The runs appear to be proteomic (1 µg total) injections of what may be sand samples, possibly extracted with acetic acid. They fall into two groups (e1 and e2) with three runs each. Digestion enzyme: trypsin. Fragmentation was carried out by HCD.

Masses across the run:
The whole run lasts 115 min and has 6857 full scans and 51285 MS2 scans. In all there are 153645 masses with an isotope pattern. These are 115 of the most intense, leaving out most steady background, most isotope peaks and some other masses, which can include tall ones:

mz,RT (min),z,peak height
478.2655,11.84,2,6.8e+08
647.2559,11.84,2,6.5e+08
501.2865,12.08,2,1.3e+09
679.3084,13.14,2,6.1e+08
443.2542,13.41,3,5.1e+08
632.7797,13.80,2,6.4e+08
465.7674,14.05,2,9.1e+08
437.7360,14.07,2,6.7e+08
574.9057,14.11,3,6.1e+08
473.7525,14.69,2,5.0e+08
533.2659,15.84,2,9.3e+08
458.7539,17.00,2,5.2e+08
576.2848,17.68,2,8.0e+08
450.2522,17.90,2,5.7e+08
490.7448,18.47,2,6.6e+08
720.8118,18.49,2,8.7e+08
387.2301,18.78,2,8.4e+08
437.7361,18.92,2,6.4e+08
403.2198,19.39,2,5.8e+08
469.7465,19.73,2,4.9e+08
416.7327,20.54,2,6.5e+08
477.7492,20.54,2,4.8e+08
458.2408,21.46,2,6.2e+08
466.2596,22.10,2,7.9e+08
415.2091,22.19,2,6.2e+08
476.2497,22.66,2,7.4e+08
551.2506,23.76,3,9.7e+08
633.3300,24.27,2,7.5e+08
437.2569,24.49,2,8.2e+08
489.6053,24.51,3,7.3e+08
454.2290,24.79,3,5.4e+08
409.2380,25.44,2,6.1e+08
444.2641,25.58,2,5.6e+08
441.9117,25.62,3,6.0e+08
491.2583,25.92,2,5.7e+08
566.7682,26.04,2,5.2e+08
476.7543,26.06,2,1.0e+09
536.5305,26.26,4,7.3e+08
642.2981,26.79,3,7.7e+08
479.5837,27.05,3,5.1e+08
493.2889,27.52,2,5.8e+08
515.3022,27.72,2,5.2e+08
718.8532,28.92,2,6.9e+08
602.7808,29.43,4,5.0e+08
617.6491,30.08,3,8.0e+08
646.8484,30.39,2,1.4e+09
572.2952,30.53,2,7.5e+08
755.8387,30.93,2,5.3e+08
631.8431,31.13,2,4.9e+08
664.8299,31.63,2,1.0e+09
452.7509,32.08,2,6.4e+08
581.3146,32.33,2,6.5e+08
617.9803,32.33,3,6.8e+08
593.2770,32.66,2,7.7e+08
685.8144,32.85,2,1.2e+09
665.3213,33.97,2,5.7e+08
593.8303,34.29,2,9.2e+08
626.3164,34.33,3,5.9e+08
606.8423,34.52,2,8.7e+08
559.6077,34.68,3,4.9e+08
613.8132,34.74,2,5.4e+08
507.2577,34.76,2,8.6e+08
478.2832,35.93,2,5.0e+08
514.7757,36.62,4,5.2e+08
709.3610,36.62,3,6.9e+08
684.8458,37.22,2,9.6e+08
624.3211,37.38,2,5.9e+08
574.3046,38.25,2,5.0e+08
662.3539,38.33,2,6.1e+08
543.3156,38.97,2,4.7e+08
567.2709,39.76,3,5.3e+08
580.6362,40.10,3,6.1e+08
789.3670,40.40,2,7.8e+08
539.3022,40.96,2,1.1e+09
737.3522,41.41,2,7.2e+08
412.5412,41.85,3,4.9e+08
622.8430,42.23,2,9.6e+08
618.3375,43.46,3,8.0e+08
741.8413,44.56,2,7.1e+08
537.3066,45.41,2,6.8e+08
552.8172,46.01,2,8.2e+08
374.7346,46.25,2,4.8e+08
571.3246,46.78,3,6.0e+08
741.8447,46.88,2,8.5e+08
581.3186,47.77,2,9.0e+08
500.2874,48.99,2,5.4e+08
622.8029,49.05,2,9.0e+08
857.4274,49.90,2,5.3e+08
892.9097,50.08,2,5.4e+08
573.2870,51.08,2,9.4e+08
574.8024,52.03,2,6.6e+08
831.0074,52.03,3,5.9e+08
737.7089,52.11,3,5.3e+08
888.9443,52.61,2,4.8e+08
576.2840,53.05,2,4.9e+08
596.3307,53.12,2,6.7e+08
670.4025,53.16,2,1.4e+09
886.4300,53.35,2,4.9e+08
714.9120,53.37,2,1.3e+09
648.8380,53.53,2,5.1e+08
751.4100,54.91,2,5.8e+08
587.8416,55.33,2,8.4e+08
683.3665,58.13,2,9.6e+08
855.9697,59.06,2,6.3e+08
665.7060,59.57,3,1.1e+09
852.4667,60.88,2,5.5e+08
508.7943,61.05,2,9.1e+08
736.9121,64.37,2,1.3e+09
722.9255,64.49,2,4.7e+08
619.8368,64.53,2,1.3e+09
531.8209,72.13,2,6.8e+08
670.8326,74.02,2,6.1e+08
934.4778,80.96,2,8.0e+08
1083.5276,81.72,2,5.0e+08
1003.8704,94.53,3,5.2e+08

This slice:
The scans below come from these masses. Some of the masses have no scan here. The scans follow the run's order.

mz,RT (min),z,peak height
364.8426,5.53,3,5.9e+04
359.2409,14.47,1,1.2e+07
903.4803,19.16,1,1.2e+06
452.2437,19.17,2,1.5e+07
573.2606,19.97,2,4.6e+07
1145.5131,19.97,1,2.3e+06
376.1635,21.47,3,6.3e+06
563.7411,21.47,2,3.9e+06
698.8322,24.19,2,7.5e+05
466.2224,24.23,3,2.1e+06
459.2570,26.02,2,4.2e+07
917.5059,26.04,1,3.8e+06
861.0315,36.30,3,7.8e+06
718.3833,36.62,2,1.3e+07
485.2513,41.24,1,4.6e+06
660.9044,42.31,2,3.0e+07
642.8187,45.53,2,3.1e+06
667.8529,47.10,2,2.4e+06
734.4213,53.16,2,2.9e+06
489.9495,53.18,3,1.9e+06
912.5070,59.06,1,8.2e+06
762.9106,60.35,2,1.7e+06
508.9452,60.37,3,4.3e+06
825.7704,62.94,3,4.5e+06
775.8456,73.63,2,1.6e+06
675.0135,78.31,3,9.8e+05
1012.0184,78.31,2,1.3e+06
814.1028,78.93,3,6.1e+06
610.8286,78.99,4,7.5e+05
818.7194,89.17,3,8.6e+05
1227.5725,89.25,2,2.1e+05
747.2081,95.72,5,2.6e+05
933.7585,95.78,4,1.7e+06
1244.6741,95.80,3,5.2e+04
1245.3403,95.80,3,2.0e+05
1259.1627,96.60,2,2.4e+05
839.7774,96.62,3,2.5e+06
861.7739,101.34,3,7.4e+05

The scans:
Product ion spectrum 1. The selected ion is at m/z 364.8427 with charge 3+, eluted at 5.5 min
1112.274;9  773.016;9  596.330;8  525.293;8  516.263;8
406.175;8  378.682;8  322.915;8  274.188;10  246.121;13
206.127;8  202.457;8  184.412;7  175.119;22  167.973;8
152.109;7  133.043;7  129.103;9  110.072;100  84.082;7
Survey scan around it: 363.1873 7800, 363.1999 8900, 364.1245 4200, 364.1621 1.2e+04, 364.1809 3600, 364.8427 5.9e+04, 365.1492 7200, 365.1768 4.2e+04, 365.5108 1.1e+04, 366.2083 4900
Possible sequences:
1. HGAAC(+57.02)ANHVR - 99%
Annotated peaks:
y1 +R: 175.119
y2 +V: 274.188
y3++ +H: 206.127
y4 +N: 525.293
y5 +A: 596.330
y6++ +C(+57.02): 378.682
Imm-H: 110.072
Imm-C(cam): 133.043

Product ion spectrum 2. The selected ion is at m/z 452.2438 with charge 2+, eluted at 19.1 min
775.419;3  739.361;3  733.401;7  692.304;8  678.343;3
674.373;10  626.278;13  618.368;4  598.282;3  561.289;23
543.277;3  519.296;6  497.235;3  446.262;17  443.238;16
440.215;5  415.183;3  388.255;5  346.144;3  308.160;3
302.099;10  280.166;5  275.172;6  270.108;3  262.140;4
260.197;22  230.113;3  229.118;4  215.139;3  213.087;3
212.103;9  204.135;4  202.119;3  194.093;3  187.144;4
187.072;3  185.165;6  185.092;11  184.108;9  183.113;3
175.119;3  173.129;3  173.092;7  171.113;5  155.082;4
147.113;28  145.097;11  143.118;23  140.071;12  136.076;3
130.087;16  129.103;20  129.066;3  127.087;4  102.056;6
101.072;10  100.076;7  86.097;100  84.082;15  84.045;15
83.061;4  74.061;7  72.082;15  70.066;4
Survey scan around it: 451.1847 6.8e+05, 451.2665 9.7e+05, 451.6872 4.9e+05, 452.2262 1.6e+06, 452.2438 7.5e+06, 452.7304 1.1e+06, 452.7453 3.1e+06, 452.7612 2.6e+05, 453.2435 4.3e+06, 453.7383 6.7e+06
Possible sequences:
1. QTLDGELK - 99%
Annotated peaks:
y1 +K: 147.113
y2 +L: 260.197
y4 +GE: 446.262
y5 +D: 561.289
y6 +L: 674.373
y7 +T: 775.419
b2 +QT: 230.113
y1-H2O: 129.103
y1-NH3: 130.087
y5-H2O: 543.277
b2-H2O: 212.103
b2-NH3: 213.087
b4-H2O: 440.215
b5-H2O: 497.235
b6-H2O: 626.278
b7-H2O: 739.361
a1: 101.072
a2: 202.119
parent-H2O++: 443.238
int(GE): 187.072
int(TL-CO): 187.144
int(TL): 215.139
int(LD): 229.118
int(DGE): 302.099
int(LDGE): 415.183
Imm-T: 74.061
Imm-E-H2O: 84.045
Imm-K-NH3: 84.082
Imm-L/I: 86.097
Imm-E: 102.056
Looks chimeric with: ATDVMLAGK (2+), giving b2 173.092, y2 204.135, y3 275.172, y4 388.255, y5 519.296, y6 618.368

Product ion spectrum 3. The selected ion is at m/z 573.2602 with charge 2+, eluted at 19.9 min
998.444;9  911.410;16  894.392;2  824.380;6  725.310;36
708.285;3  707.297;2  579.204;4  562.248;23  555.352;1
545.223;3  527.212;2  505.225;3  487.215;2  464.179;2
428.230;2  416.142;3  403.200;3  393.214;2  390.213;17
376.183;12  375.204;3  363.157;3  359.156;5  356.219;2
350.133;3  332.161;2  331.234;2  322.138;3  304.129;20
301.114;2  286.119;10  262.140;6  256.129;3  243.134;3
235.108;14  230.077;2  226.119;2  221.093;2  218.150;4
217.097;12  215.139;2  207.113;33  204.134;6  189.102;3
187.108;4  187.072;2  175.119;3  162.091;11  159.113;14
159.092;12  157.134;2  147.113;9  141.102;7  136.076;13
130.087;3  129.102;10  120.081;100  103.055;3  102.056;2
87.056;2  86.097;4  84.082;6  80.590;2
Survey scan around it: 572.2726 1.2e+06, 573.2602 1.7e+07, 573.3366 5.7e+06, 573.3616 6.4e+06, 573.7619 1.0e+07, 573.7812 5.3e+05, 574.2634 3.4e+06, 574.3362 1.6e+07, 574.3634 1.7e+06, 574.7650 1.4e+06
Possible sequences:
1. FSSVYGENDK - 99%
Annotated peaks:
y1 +K: 147.113
y2 +D: 262.140
y3 +N: 376.183
y4 +E: 505.225
y5 +G: 562.248
y6 +Y: 725.310
y6++: 363.157
y7 +V: 824.380
y8 +S: 911.410
y9 +S: 998.444
b2 +FS: 235.108
b3 +S: 322.138
y1-H2O: 129.102
y1-NH3: 130.087
y3-NH3: 359.156
y4-H2O: 487.215
y5-NH3: 545.223
y6-H2O: 707.297
y6-NH3: 708.285
y8-NH3: 894.392
b2-H2O: 217.097
b3-H2O: 304.129
b4-H2O: 403.200
a2: 207.113
int(SV-CO): 159.113
int(GE): 187.072
int(SV): 187.108
int(YG): 221.093
int(ND): 230.077
int(GEN): 301.114
int(YGE): 350.133
int(GEND): 416.142
int(YGEN): 464.179
Imm-K-NH3: 84.082
Imm-N: 87.056
Imm-E: 102.056
Imm-F: 120.081
Imm-Y: 136.076

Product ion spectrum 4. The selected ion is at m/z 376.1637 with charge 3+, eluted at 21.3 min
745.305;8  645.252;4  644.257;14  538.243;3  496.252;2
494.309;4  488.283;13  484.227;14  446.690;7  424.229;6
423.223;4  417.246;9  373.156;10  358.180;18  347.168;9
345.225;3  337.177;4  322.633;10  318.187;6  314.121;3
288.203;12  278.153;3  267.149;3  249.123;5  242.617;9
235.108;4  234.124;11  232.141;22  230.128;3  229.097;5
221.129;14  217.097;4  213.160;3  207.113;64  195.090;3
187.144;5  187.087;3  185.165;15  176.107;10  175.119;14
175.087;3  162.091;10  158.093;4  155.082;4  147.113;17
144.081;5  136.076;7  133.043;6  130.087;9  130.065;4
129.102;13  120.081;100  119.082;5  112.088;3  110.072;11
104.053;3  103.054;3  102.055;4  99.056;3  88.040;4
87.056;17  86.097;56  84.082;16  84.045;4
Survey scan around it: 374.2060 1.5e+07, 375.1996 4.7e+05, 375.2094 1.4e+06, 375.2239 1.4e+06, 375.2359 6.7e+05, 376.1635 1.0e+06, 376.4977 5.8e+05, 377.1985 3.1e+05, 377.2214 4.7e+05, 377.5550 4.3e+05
Possible sequences:
1. SFFTC(+57.02)HDGR - 99%
Annotated peaks:
y1 +R: 175.119
y2 +G: 232.141
y3 +D: 347.168
y4 +H: 484.227
y4++: 242.617
y5 +C(+57.02): 644.257
y5++: 322.633
y6 +T: 745.305
y6++: 373.156
y7++ +F: 446.690
b2 +SF: 235.108
y1-NH3: 158.093
y5-NH3++: 314.121
b2-H2O: 217.097
a2: 207.113
int(FT-CO): 221.129
int(FT): 249.123
Imm-D: 88.040
Imm-H: 110.072
Imm-R-NH3: 112.088
Imm-F: 120.081
Imm-C(cam): 133.043

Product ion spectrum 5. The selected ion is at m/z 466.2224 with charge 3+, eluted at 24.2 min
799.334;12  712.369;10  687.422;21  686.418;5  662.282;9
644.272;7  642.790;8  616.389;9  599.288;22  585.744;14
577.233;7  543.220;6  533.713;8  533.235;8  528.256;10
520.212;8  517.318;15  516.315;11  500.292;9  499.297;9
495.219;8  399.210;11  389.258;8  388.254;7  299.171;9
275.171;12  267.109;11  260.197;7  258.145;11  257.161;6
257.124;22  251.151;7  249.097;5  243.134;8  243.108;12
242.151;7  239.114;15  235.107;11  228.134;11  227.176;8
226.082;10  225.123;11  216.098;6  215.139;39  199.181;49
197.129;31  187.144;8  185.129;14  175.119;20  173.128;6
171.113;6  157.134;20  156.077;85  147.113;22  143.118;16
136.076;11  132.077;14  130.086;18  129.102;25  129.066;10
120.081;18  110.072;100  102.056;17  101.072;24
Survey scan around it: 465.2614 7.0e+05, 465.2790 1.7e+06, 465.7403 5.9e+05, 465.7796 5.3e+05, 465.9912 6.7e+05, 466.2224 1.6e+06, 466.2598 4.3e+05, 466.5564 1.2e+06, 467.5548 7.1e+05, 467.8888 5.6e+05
Possible sequences:
1. LLNQEHEFETH - 99%
Annotated peaks:
y1 +H: 156.077
y2 +T: 257.124
y2++: 129.066
y4 +FE: 533.235
y5 +E: 662.282
y6 +H: 799.334
y9++ +NQE: 585.744
b2 +LL: 227.176
y2-H2O: 239.114
y5-H2O: 644.272
y8-NH3++: 520.212
y9-NH3++: 577.233
a2: 199.181
int(EHEF): 543.220
Imm-Q: 101.072
Imm-E: 102.056
Imm-H: 110.072
Imm-F: 120.081

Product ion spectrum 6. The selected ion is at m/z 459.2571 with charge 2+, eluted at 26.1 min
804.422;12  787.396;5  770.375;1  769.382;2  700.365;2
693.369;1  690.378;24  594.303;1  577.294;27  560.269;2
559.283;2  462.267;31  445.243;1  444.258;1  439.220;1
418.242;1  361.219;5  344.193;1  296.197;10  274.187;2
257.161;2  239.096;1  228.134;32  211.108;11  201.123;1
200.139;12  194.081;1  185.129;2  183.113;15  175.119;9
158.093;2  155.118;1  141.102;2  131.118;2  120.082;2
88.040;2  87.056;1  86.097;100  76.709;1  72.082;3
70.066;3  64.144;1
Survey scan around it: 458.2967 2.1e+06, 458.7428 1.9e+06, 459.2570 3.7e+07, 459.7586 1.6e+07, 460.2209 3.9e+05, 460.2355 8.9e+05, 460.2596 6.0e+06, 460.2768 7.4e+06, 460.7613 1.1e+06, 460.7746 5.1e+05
Possible sequences:
1. LNIDTSVR - 99%
Annotated peaks:
y1 +R: 175.119
y2 +V: 274.187
y3 +S: 361.219
y4 +T: 462.267
y5 +D: 577.294
y6 +I: 690.378
y7 +N: 804.422
b2 +LN: 228.134
y1-NH3: 158.093
y2-NH3: 257.161
y3-NH3: 344.193
y4-H2O: 444.258
y4-NH3: 445.243
y5-H2O: 559.283
y5-NH3: 560.269
y7-NH3: 787.396
b2-NH3: 211.108
b4-NH3: 439.220
a2: 200.139
Imm-V: 72.082
Imm-L/I: 86.097
Imm-N: 87.056
Imm-D: 88.040

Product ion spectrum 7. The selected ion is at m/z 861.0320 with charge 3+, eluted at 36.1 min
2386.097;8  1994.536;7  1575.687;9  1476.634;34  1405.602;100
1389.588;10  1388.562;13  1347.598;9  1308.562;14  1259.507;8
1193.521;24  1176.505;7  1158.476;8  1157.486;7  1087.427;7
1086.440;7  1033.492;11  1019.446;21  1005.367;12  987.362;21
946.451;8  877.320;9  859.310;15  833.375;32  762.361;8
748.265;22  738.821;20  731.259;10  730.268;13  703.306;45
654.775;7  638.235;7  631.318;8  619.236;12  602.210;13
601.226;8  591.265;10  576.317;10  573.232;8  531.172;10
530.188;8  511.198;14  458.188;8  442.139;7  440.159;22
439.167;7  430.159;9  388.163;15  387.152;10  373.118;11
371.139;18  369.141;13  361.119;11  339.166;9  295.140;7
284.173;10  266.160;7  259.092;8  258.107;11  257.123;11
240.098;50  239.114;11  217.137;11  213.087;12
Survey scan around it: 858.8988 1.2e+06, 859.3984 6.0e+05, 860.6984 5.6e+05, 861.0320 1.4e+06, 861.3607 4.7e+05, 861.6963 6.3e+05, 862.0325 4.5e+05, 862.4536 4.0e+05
Possible sequences:
1. QQMC(+57.02)AEEQVAPDC(+57.02)SINQC(+57.02)FHK selected as M+1 - 99%
Annotated peaks:
y2 +HK: 284.173
y4 +C(+57.02)F: 591.265
y6 +NQ: 833.375
y7 +I: 946.451
y8 +S: 1033.492
y9 +C(+57.02): 1193.521
y10 +D: 1308.562
y10++: 654.775
y11 +P: 1405.602
y11++: 703.306
y12 +A: 1476.634
y12++: 738.821
y13 +V: 1575.687
b2 +QQ: 257.123
b3 +M: 388.163
b5 +C(+57.02)A: 619.236
b6 +E: 748.265
b7 +E: 877.320
b8 +Q: 1005.367
y2-H2O: 266.160
y9-NH3: 1176.505
y11-NH3: 1388.562
b2-H2O: 239.114
b2-NH3: 240.098
b3-NH3: 371.139
b4-H2O: 530.188
b4-NH3: 531.172
b5-H2O: 601.226
b5-NH3: 602.210
b6-H2O: 730.268
b6-NH3: 731.259
b7-H2O: 859.310
b8-H2O: 987.362
b9-H2O: 1086.440
b9-NH3: 1087.427
b10-H2O: 1157.486
b10-NH3: 1158.476
int(PD): 213.087
int(EQ): 258.107
int(EE): 259.092
int(C(+57.02)AE): 361.119
int(EEQ-H2O): 369.141
int(PDC(+57.02)): 373.118
int(EEQ): 387.152
int(AEEQ): 458.188
int(PDC(+57.02)SI): 573.232

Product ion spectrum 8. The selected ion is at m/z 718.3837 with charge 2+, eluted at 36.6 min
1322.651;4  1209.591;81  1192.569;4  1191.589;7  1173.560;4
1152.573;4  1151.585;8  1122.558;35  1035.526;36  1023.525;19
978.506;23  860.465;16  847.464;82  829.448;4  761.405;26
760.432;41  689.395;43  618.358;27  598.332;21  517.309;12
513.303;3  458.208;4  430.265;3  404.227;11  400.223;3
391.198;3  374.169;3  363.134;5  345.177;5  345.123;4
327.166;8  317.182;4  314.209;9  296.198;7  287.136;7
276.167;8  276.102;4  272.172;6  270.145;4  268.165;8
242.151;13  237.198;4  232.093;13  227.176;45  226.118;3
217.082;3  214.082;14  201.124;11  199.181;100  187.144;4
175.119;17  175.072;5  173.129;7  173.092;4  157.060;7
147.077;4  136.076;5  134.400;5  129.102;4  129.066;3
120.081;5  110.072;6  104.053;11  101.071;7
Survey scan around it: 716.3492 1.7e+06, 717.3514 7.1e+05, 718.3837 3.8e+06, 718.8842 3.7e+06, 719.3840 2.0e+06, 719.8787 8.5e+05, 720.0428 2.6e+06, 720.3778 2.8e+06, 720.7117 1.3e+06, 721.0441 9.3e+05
Possible sequences:
1. LLSSGMSAATLQTR - 99%
Annotated peaks:
y1 +R: 175.119
y2 +T: 276.167
y3 +Q: 404.227
y4 +L: 517.309
y5 +T: 618.358
y6 +A: 689.395
y7 +A: 760.432
y8 +S: 847.464
y9 +M: 978.506
y10 +G: 1035.526
y11 +S: 1122.558
y12 +S: 1209.591
b2 +LL: 227.176
b3 +S: 314.209
y8-H2O: 829.448
y12-H2O: 1191.589
y12-NH3: 1192.569
b3-H2O: 296.198
a2: 199.181
int(SS-CO): 147.077
int(SS-H2O): 157.060
int(AT): 173.092
int(LS-CO): 173.129
int(SS): 175.072
int(LS): 201.124
int(SSG-H2O): 214.082
int(SSG): 232.093
int(LQ): 242.151
int(SGM): 276.102
int(LSSG): 345.177
int(SSGM): 363.134
Imm-Q: 101.071
Imm-M: 104.053

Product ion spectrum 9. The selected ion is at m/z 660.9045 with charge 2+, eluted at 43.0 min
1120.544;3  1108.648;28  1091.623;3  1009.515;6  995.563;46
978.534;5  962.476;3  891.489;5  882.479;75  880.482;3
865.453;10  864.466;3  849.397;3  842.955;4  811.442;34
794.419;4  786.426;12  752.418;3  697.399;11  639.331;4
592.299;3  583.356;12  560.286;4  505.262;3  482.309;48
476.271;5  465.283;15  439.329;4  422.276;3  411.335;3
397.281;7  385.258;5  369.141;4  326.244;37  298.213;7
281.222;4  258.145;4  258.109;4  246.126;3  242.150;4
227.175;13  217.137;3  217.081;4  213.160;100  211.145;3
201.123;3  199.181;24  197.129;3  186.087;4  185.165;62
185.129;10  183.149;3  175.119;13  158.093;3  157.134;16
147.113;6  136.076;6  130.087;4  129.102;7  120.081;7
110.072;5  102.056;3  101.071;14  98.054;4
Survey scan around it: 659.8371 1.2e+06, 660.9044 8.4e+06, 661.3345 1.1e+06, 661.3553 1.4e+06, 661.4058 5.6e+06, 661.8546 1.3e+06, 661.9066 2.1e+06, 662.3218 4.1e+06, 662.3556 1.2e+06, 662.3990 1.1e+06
Possible sequences:
1. LVIIANNTPPLR - 99%
Annotated peaks:
y1 +R: 175.119
y3 +PL: 385.258
y4 +P: 482.309
y5 +T: 583.356
y6 +N: 697.399
y7 +N: 811.442
y8 +A: 882.479
y9 +I: 995.563
y10 +I: 1108.648
b2 +LV: 213.160
b3 +I: 326.244
b4 +I: 439.329
y1-NH3: 158.093
y4-NH3: 465.283
y7-NH3: 794.419
y8-H2O: 864.466
y8-NH3: 865.453
y9-NH3: 978.534
y10-NH3: 1091.623
a2: 185.165
a4: 411.335
int(IA-CO): 157.134
int(PL-CO): 183.149
int(IA): 185.129
int(AN): 186.087
int(II-CO): 199.181
int(PL): 211.145
int(II): 227.175
int(IIA): 298.213
int(VIIA): 397.281

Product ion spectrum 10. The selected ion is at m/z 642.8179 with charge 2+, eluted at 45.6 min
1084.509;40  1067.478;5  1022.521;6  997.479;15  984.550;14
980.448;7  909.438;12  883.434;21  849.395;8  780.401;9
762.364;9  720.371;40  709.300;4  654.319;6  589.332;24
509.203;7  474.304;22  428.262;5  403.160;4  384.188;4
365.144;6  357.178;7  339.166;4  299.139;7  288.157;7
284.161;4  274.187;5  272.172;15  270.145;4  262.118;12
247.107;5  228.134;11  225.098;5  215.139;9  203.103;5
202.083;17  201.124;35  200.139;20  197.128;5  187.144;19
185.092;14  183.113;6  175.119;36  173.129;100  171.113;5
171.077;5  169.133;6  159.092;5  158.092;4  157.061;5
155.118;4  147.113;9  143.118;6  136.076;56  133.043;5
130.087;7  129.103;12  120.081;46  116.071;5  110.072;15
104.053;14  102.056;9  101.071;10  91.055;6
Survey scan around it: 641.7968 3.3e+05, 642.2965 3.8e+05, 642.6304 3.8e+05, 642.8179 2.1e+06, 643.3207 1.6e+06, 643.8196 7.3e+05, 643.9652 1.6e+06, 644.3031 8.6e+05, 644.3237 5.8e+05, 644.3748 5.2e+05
Possible sequences:
1. SLSNYMDTVVR - 99%
Annotated peaks:
y1 +R: 175.119
y2 +V: 274.187
y4 +TV: 474.304
y5 +D: 589.332
y6 +M: 720.371
y7 +Y: 883.434
y8 +N: 997.479
y9 +S: 1084.509
b2 +SL: 201.124
b3 +S: 288.157
y1-NH3: 158.092
y8-NH3: 980.448
y9-NH3: 1067.478
b2-H2O: 183.113
b3-H2O: 270.145
b4-H2O: 384.188
a2: 173.129
int(SN): 202.083
int(SNY): 365.144
Imm-M: 104.053
Imm-Y: 136.076

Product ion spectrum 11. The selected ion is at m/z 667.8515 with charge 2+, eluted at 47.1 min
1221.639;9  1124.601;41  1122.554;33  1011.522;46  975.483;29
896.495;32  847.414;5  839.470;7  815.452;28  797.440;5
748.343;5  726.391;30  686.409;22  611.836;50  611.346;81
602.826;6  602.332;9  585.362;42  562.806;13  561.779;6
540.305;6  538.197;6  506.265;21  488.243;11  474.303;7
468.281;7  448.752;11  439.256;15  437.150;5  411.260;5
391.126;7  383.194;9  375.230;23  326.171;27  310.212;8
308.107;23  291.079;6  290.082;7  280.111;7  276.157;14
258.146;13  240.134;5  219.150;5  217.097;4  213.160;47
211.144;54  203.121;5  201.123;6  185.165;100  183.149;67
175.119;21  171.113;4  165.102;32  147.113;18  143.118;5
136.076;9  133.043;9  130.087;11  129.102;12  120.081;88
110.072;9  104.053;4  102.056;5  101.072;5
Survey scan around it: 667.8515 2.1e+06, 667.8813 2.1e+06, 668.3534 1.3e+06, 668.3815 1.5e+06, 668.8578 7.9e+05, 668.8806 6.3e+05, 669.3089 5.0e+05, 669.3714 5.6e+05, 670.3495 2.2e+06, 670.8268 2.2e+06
Possible sequences:
1. LVFC(+57.02)ETPLVEK - 90%
Annotated peaks:
y1 +K: 147.113
y2 +E: 276.157
y5 +PLV: 585.362
y6 +T: 686.409
y7 +E: 815.452
y8 +C(+57.02): 975.483
y8++: 488.243
y9 +F: 1122.554
y9++: 561.779
b2 +LV: 213.160
y1-H2O: 129.102
y1-NH3: 130.087
y2-H2O: 258.146
y7-H2O: 797.440
a2: 185.165
int(PLV): 310.212
int(C(+57.02)ET): 391.126
int(TPLV): 411.260
int(FC(+57.02)E): 437.150
int(FC(+57.02)ET): 538.197
Imm-E: 102.056
Imm-F: 120.081
Imm-C(cam): 133.043
Looks chimeric with: LPLDGIDHVSIR (2+), giving y1 175.119, b2 211.144, b4 439.256, y4 474.303, y6 726.391, y7 839.470, y8 896.495, y9 1011.522, y10 1124.601

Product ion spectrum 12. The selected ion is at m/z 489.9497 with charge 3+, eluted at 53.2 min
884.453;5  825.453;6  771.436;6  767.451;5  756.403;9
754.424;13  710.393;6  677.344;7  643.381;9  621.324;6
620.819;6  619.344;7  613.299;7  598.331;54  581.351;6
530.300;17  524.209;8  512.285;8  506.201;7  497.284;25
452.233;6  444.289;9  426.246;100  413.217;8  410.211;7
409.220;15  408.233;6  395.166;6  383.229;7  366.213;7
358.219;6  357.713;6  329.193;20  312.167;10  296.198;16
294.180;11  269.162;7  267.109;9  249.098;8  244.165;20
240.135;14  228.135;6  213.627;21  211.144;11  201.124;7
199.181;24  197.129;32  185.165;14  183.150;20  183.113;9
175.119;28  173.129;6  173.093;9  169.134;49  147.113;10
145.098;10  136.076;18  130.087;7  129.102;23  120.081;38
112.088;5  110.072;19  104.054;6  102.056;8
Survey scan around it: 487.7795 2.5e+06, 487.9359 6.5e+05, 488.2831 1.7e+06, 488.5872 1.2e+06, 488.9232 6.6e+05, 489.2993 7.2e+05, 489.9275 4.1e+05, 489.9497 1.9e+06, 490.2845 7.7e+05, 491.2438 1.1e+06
Possible sequences:
1. PVVSFIAGVTAPPGR - 99%
Annotated peaks:
y1 +R: 175.119
y3 +PG: 329.193
y4 +P: 426.246
y4++: 213.627
y5 +A: 497.284
y6 +T: 598.331
y8 +GV: 754.424
y9 +A: 825.453
b2 +PV: 197.129
b3 +V: 296.198
b4 +S: 383.229
b5 +F: 530.300
b6 +I: 643.381
b8 +AG: 771.436
y3-NH3: 312.167
y4-H2O: 408.233
y4-NH3: 409.220
b5-H2O: 512.285
a2: 169.134
int(TA-CO): 145.098
int(TA): 173.093
int(VT-CO): 173.129
int(VT-H2O): 183.113
int(VT): 201.124
int(AGV): 228.135
Imm-R-NH3: 112.088
Imm-F: 120.081

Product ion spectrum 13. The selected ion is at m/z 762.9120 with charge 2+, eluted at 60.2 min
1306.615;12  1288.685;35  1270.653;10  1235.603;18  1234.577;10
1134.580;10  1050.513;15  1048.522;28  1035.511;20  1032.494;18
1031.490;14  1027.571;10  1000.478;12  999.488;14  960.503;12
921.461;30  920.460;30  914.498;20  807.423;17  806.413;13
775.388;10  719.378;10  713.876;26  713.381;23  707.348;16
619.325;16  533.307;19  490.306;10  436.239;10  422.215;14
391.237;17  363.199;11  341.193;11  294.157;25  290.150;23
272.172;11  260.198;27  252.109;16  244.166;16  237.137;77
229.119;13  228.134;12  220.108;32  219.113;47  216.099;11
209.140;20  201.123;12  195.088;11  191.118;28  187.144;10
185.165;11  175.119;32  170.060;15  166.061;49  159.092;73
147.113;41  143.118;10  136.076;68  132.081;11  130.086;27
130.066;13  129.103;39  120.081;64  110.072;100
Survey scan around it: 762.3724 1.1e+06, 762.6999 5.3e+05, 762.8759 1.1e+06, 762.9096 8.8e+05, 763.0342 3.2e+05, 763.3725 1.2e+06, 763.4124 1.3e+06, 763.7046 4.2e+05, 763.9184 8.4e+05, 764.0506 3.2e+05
Possible sequences:
1. VHGLEQEIEVMLK - 99%
Annotated peaks:
y1 +K: 147.113
y2 +L: 260.198
y3 +M: 391.237
y4 +V: 490.306
y11: 1288.685
y12++ +H: 713.381
b2 +VH: 237.137
b3 +G: 294.157
b9: 1035.511
b10 +V: 1134.580
y1-H2O: 129.103
y1-NH3: 130.086
a2: 209.140
Imm-H: 110.072
y12++ 13C: 713.876
Looks chimeric with: AFAWQNSWGLSTR (2+), giving y1 175.119, b2 219.113, b3 290.150, y3 363.199, y5 533.307, y7 806.413, y8 920.460, y9 1048.522

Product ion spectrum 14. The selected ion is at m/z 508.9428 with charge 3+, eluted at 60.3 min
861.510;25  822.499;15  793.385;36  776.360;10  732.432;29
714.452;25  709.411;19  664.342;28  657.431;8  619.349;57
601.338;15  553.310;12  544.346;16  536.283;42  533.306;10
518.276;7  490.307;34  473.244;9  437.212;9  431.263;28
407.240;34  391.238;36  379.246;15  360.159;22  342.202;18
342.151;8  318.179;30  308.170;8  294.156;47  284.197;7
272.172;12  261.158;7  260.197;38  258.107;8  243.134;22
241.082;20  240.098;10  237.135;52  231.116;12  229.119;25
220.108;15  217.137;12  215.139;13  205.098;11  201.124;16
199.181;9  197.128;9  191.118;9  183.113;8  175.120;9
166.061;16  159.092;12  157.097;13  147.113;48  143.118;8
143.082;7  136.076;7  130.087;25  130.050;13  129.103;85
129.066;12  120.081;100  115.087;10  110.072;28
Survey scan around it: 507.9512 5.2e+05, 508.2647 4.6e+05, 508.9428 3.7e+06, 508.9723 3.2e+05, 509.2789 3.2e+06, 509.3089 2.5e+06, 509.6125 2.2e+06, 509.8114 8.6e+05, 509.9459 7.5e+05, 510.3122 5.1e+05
The same neutral mass as scan 13, at another charge and at about the same time. The peaks in common include that scan's b2, b3, y1, y2, y3 and y4.
Possible sequences:
1. VHGLEQEIEVMLK - 99%
Annotated peaks:
y1 +K: 147.113
y2 +L: 260.197
y3 +M: 391.238
y4 +V: 490.307
y5 +E: 619.349
y6 +I: 732.432
b2 +VH: 237.135
b3 +G: 294.156
b4 +L: 407.240
b5 +E: 536.283
b6 +Q: 664.342
b7 +E: 793.385
y1-H2O: 129.103
y1-NH3: 130.087
y5-H2O: 601.338
b5-H2O: 518.276
b7-NH3: 776.360
a4: 379.246
int(EV-CO): 201.124
int(LE-CO): 215.139
int(EV): 229.119
int(VM): 231.116
int(EQ-H2O): 240.098
int(LE): 243.134
int(EQ): 258.107
int(HGL): 308.170
int(EVM-H2O): 342.151
int(IEV): 342.202
int(EVM): 360.159
int(HGLE): 437.212
int(IEVM): 473.244
Imm-H: 110.072

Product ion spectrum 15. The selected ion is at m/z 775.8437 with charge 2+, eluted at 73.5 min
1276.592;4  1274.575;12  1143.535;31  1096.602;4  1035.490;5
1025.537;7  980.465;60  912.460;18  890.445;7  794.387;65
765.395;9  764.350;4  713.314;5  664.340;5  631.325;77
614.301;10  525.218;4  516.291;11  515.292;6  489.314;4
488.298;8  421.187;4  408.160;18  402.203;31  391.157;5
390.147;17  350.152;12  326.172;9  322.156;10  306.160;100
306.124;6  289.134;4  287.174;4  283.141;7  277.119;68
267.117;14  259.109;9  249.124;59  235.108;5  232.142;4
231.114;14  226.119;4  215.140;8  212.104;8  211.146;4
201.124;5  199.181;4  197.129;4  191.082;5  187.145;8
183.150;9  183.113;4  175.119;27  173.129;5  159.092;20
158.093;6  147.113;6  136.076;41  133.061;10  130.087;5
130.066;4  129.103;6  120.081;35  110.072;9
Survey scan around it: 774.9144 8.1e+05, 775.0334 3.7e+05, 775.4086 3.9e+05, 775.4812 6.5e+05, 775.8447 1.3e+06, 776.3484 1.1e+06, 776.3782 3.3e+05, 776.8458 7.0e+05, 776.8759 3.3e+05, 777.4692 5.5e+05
Possible sequences:
1. EFMYWYPIDMR - 99%
Annotated peaks:
y1 +R: 175.119
y2 +M: 306.160
y3 +D: 421.187
y5 +PI: 631.325
y6 +Y: 794.387
y7 +W: 980.465
y8 +Y: 1143.535
y9 +M: 1274.575
b2 +EF: 277.119
b3 +M: 408.160
y1-NH3: 158.093
y2-NH3: 289.134
y5-NH3: 614.301
b2-H2O: 259.109
b3-H2O: 390.147
a2: 249.124
int(PI-CO): 183.150
int(PI): 211.146
int(YW-CO): 322.156
int(PID): 326.172
int(YW): 350.152
Imm-F: 120.081
Imm-Y: 136.076
Imm-W: 159.092

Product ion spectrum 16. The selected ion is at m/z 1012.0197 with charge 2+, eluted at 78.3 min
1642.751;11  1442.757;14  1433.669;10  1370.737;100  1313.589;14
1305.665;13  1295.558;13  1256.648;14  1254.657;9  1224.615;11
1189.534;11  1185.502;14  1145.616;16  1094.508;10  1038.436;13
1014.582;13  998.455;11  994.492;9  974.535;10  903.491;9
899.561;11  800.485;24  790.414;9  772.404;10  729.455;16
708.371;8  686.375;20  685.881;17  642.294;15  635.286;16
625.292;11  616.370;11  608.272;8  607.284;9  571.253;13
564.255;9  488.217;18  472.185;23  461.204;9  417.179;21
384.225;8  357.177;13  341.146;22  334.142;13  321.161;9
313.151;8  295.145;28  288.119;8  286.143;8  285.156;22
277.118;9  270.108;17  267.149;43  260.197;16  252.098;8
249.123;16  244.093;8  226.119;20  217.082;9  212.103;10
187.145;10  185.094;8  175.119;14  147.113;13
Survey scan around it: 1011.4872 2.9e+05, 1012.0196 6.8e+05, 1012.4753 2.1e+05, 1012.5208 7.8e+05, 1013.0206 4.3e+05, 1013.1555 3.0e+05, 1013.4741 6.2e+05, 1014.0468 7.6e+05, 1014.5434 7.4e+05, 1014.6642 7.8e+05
Possible sequences:
1. FFEGTAPQMDVALNEILK - 99%
Annotated peaks:
y1 +K: 147.113
y2 +L: 260.197
y5 +NEI: 616.370
y6 +L: 729.455
y7 +A: 800.485
y8 +V: 899.561
y9 +D: 1014.582
y10 +M: 1145.616
y12 +PQ: 1370.737
y12++: 685.881
b2 +FF: 295.145
y11-NH3: 1256.648
b5-H2O: 564.255
b6-H2O: 635.286
a2: 267.149
int(EGT-H2O): 270.108
int(DVA): 286.143
int(EGT): 288.119
int(FEG): 334.142
int(LNE): 357.177
int(MDVA): 417.179
int(PQMD): 472.185
int(PQMDV): 571.253
int(PQMDVA): 642.294

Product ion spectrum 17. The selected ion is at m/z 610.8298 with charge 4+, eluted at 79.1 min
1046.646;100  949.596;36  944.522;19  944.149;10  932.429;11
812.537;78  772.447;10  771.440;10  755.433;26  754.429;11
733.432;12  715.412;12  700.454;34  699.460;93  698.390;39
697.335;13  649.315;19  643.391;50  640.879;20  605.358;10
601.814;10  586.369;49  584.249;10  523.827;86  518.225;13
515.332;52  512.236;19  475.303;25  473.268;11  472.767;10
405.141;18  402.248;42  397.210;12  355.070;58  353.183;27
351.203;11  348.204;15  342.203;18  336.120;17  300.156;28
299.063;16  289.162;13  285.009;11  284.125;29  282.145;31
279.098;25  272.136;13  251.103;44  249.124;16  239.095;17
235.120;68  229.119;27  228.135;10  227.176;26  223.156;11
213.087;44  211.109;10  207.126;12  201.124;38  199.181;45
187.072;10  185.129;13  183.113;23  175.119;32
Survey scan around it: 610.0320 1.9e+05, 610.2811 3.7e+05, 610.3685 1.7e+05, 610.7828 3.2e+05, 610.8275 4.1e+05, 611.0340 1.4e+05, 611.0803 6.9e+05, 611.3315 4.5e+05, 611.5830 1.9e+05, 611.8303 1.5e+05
Possible sequences:
1. LIDYGSPDALDAYPHILALINR - 99%
Annotated peaks:
y1 +R: 175.119
y2 +N: 289.162
y3 +I: 402.248
y4 +L: 515.332
y5 +A: 586.369
y6 +L: 699.460
y7 +I: 812.537
y8 +H: 949.596
y8++: 475.303
y9 +P: 1046.646
y9++: 523.827
y10++ +Y: 605.358
y11++ +A: 640.879
y12++ +D: 698.390
b2 +LI: 227.176
b3 +D: 342.203
b6 +YGS: 649.315
b9 +PDA: 932.429
y2-NH3: 272.136
a2: 199.181
int(AL): 185.129
int(DA): 187.072
int(ID-CO): 201.124
int(PH-CO): 207.126
int(PD): 213.087
int(IN): 228.135
int(ID): 229.119
int(PH): 235.120
int(DY-CO): 251.103
int(DY): 279.098
int(PDA): 284.125
int(DAL): 300.156
int(DYG): 336.120
int(PHI): 348.204
int(PDAL): 397.210
int(PDALD): 512.236

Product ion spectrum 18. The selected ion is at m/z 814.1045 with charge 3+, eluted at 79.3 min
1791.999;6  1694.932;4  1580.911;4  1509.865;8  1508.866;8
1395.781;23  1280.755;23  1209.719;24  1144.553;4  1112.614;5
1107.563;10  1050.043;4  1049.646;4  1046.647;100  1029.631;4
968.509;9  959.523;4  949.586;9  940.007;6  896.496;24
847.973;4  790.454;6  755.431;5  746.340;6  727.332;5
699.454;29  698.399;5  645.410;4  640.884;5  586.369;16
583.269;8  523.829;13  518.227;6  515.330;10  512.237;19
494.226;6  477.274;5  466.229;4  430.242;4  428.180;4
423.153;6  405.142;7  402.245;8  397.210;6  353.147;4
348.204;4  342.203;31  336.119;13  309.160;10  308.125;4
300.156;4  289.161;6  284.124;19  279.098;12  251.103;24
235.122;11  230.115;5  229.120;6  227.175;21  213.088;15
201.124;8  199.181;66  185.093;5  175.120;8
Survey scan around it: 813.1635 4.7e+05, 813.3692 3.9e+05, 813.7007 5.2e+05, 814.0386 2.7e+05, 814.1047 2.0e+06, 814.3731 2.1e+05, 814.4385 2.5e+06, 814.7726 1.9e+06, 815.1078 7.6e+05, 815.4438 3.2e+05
The same neutral mass as scan 17, at another charge and at about the same time. Shared peaks include that scan's y4, y5, y6, y8, y9, y9++, y11++ and y12++.
Possible sequences:
1. LIDYGSPDALDAYPHILALINR - 99%
Annotated peaks:
y1 +R: 175.120
y2 +N: 289.161
y3 +I: 402.245
y4 +L: 515.330
y5 +A: 586.369
y6 +L: 699.454
y8 +HI: 949.586
y9 +P: 1046.647
y9++: 523.829
y10 +Y: 1209.719
y11 +A: 1280.755
y11++: 640.884
y12 +D: 1395.781
y12++: 698.399
y13 +L: 1508.866
y14++ +A: 790.454
y15 +D: 1694.932
y15++: 847.973
y16 +P: 1791.999
y16++: 896.496
y17++ +S: 940.007
y18++ +G: 968.509
y19++ +Y: 1050.043
y20++ +D: 1107.563
b2 +LI: 227.175
b3 +D: 342.203
y9-NH3: 1029.631
y18-H2O++: 959.523
a2: 199.181
int(SP): 185.093
int(ID-CO): 201.124
int(PD): 213.088
int(ID): 229.120
int(PH): 235.122
int(DY-CO): 251.103
int(DY): 279.098
int(PDA): 284.124
int(DAL): 300.156
int(YGS): 308.125
int(DYG): 336.119
int(PHI): 348.204
int(PDAL): 397.210
int(DYGS): 423.153
int(PDALD): 512.237
int(PHILAL): 645.410
y13 13C: 1509.865

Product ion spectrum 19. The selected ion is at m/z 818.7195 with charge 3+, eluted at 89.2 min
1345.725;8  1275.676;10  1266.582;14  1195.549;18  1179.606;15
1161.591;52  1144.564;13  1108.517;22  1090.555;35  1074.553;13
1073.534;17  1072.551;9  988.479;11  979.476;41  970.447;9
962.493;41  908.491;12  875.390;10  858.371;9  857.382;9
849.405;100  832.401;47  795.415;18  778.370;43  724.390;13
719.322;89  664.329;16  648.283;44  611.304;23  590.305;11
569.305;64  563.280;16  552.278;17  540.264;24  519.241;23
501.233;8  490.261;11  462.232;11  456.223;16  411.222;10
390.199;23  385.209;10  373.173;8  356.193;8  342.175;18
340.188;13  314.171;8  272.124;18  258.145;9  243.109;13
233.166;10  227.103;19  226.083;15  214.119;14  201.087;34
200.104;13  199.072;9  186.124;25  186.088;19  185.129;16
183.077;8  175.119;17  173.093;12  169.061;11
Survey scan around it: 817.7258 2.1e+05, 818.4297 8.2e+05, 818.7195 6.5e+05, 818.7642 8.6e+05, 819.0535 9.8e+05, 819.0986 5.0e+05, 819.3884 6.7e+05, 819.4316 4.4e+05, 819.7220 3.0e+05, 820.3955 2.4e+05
Possible sequences:
1. ANWDSTSLLAEASEFIAEENEK - 99%
Annotated peaks:
y3 +NEK: 390.199
y4 +E: 519.241
y5 +E: 648.283
y6 +A: 719.322
y7 +I: 832.401
y8 +F: 979.476
y9 +E: 1108.517
y10 +S: 1195.549
y11 +A: 1266.582
b2 +AN: 186.088
b8: 875.390
b9 +L: 988.479
y2-H2O: 258.145
y3-NH3: 373.173
y4-H2O: 501.233
b2-NH3: 169.061
b8-H2O: 857.382
b8-NH3: 858.371
int(AEA): 272.124
int(LAE): 314.171
int(LAEA): 385.209

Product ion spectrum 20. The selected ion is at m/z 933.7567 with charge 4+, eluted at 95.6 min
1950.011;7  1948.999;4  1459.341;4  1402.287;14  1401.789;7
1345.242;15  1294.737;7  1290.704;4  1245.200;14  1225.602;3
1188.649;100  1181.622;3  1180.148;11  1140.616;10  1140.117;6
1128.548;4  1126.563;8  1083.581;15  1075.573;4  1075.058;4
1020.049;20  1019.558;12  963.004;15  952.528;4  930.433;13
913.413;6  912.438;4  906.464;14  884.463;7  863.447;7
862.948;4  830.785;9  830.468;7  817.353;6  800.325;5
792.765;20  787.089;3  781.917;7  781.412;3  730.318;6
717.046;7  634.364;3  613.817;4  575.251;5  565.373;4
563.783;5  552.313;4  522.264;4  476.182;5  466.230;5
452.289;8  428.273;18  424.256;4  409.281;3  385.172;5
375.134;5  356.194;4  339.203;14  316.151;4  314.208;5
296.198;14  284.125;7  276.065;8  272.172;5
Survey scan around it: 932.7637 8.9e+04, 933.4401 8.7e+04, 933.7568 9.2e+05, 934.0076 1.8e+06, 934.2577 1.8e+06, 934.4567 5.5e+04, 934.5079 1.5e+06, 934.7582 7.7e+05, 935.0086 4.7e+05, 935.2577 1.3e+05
Possible sequences:
1. TVDC(+57.02)VQNILTVIPLQLLSYHIAELNGANVDRPR - 99%
Annotated peaks:
y2 +PR: 272.172
y3 +R: 428.273
y8: 884.463
y14++: 781.412
y15++ +Y: 862.948
y16++ +S: 906.464
y17++ +L: 963.004
y18++ +L: 1019.558
y19++ +Q: 1083.581
y20++ +L: 1140.117
y21++ +P: 1188.649
y21+++: 792.765
y22++ +I: 1245.200
y22+++: 830.468
y23++ +V: 1294.737
y24++ +T: 1345.242
y25++ +L: 1401.789
b3 +TVD: 316.151
b4 +C(+57.02): 476.182
b5 +V: 575.251
b7 +QN: 817.353
b8 +I: 930.433
y19-NH3++: 1075.058
y21-NH3++: 1180.148
b7-NH3: 800.325
b8-H2O: 912.438
b8-NH3: 913.413
b10-H2O: 1126.563
int(DC(+57.02)): 276.065
int(LTV-H2O): 296.198
int(LTV): 314.208
int(PLQ): 339.203
int(QNI): 356.194
int(VDC(+57.02)): 375.134
int(IPLQ): 452.289
int(PLQLL): 565.373
y15++ 13C: 863.447
y20++ 13C: 1140.616
y25++ 13C: 1402.287

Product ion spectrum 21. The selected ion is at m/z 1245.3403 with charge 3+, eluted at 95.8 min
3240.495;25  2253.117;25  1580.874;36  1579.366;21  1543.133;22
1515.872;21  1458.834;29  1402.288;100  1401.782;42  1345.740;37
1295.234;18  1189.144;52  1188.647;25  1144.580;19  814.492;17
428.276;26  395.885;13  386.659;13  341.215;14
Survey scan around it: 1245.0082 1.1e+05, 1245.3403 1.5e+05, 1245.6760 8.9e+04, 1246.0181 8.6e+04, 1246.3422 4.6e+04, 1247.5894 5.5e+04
Possible sequences:
1. TVDC(+57.02)VQNILTVIPLQLLSYHIAELN(+0.98)GANVDRPR selected as M+1 - 45%
2. TVDC(+57.02)VQNILTVIPLQLLSYHIAELNGAN(+0.98)VDRPR selected as M+1 - 10%
Annotated peaks for the first candidate:
y3 +RPR: 428.276
y21++: 1189.144
y23++ +VI: 1295.234
y24++ +T: 1345.740
y25++ +L: 1402.288
y26++ +I: 1458.834
y27++ +N: 1515.872
b10: 1144.580

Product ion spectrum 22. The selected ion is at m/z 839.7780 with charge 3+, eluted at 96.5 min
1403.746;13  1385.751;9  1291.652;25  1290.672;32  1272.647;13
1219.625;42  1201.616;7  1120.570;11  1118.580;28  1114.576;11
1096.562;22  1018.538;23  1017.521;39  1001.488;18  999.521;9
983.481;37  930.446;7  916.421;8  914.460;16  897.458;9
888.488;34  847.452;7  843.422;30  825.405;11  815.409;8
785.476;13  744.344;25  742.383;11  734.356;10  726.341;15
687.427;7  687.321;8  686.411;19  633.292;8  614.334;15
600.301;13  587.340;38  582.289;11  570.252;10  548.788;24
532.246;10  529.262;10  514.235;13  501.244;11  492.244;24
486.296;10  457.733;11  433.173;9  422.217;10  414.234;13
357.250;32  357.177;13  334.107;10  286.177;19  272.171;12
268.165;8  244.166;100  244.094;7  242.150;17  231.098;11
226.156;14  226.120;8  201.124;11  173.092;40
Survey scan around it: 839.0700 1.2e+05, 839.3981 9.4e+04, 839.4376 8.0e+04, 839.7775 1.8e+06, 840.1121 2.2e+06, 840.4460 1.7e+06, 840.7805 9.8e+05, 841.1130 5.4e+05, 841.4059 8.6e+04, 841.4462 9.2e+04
Possible sequences:
1. TALQDASGVASLLATTECVVTEIPK - 99%
Annotated peaks:
y2 +PK: 244.166
y3 +I: 357.250
y4 +E: 486.296
y5 +T: 587.340
y6 +V: 686.411
y7 +V: 785.476
y8 +C: 888.488
y9 +E: 1017.521
y10 +T: 1118.580
y11 +T: 1219.625
y12 +A: 1290.672
y13 +L: 1403.746
b2 +TA: 173.092
b3 +L: 286.177
b4 +Q: 414.234
b5 +D: 529.262
b6 +A: 600.301
b9 +SGV: 843.422
b10 +A: 914.460
b11 +S: 1001.488
b12 +L: 1114.576
y2-H2O: 226.156
y9-H2O: 999.521
y11-H2O: 1201.616
y12-H2O: 1272.647
b3-H2O: 268.165
b6-H2O: 582.289
b8-H2O: 726.341
b9-H2O: 825.405
b11-H2O: 983.481
b12-H2O: 1096.562
int(SL): 201.124
int(TE): 231.098
int(LQ): 242.150
int(QD): 244.094
int(TEC): 334.107
int(LQD): 357.177
int(TECV): 433.173

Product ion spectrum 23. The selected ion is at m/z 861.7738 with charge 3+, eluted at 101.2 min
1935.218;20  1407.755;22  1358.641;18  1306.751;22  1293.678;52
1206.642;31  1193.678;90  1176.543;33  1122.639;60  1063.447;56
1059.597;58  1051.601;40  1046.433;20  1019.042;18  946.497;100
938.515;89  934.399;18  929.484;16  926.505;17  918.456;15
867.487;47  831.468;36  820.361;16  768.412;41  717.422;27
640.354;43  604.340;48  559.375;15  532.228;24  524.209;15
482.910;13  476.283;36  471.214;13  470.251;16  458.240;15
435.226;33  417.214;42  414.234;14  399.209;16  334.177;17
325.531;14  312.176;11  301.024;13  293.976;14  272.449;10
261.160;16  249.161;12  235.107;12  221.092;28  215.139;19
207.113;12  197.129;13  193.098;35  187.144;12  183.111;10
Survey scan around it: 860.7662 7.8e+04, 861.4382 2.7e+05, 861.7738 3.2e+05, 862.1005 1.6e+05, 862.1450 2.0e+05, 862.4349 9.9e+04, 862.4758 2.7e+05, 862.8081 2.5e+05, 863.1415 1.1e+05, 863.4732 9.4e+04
Possible sequences:
1. YPMSGLGNNELLSFLDNLQSTLR selected as M+1 - 99%
Annotated peaks:
y4: 476.283
y5 +Q: 604.340
y6 +L: 717.422
y7 +N: 831.468
y8 +D: 946.497
y9 +L: 1059.597
y10 +F: 1206.642
y11 +S: 1293.678
b8: 820.361
b9 +N: 934.399
b10 +E: 1063.447
b11 +L: 1176.543
y8-NH3: 929.484
b10-NH3: 1046.433
b13-H2O: 1358.641

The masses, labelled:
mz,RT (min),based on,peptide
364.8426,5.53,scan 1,HGAAC(+57.02)ANHVR
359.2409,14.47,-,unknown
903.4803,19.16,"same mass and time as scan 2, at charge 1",QTLDGELK
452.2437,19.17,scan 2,QTLDGELK
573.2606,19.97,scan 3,FSSVYGENDK
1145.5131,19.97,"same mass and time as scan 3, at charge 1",FSSVYGENDK
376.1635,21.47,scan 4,SFFTC(+57.02)HDGR
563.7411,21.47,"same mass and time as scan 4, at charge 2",SFFTC(+57.02)HDGR
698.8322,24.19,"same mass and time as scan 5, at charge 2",LLNQEHEFETH
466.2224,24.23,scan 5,LLNQEHEFETH
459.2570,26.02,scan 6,LNIDTSVR
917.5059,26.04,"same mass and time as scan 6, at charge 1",LNIDTSVR
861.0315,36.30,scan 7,QQMC(+57.02)AEEQVAPDC(+57.02)SINQC(+57.02)FHK selected as M+1
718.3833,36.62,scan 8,LLSSGMSAATLQTR
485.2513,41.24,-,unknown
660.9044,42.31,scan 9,LVIIANNTPPLR
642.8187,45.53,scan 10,SLSNYMDTVVR
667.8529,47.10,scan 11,LVFC(+57.02)ETPLVEK
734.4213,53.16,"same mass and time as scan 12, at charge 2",PVVSFIAGVTAPPGR
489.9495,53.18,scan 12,PVVSFIAGVTAPPGR
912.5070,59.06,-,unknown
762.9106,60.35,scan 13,VHGLEQEIEVMLK
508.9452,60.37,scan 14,VHGLEQEIEVMLK
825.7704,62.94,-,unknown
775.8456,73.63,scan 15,EFMYWYPIDMR
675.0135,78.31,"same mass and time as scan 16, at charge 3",FFEGTAPQMDVALNEILK
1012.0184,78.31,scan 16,FFEGTAPQMDVALNEILK
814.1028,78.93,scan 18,LIDYGSPDALDAYPHILALINR
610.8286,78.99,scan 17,LIDYGSPDALDAYPHILALINR
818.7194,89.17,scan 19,ANWDSTSLLAEASEFIAEENEK
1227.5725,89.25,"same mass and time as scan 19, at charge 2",ANWDSTSLLAEASEFIAEENEK
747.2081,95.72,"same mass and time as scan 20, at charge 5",TVDC(+57.02)VQNILTVIPLQLLSYHIAELNGANVDRPR
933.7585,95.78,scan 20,TVDC(+57.02)VQNILTVIPLQLLSYHIAELNGANVDRPR
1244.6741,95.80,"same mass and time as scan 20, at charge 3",TVDC(+57.02)VQNILTVIPLQLLSYHIAELNGANVDRPR
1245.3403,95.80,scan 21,TVDC(+57.02)VQNILTVIPLQLLSYHIAELN(+0.98)GANVDRPR selected as M+1 (only a guess)
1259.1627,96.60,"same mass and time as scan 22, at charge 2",TALQDASGVASLLATTECVVTEIPK
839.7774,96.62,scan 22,TALQDASGVASLLATTECVVTEIPK
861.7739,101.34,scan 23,YPMSGLGNNELLSFLDNLQSTLR selected as M+1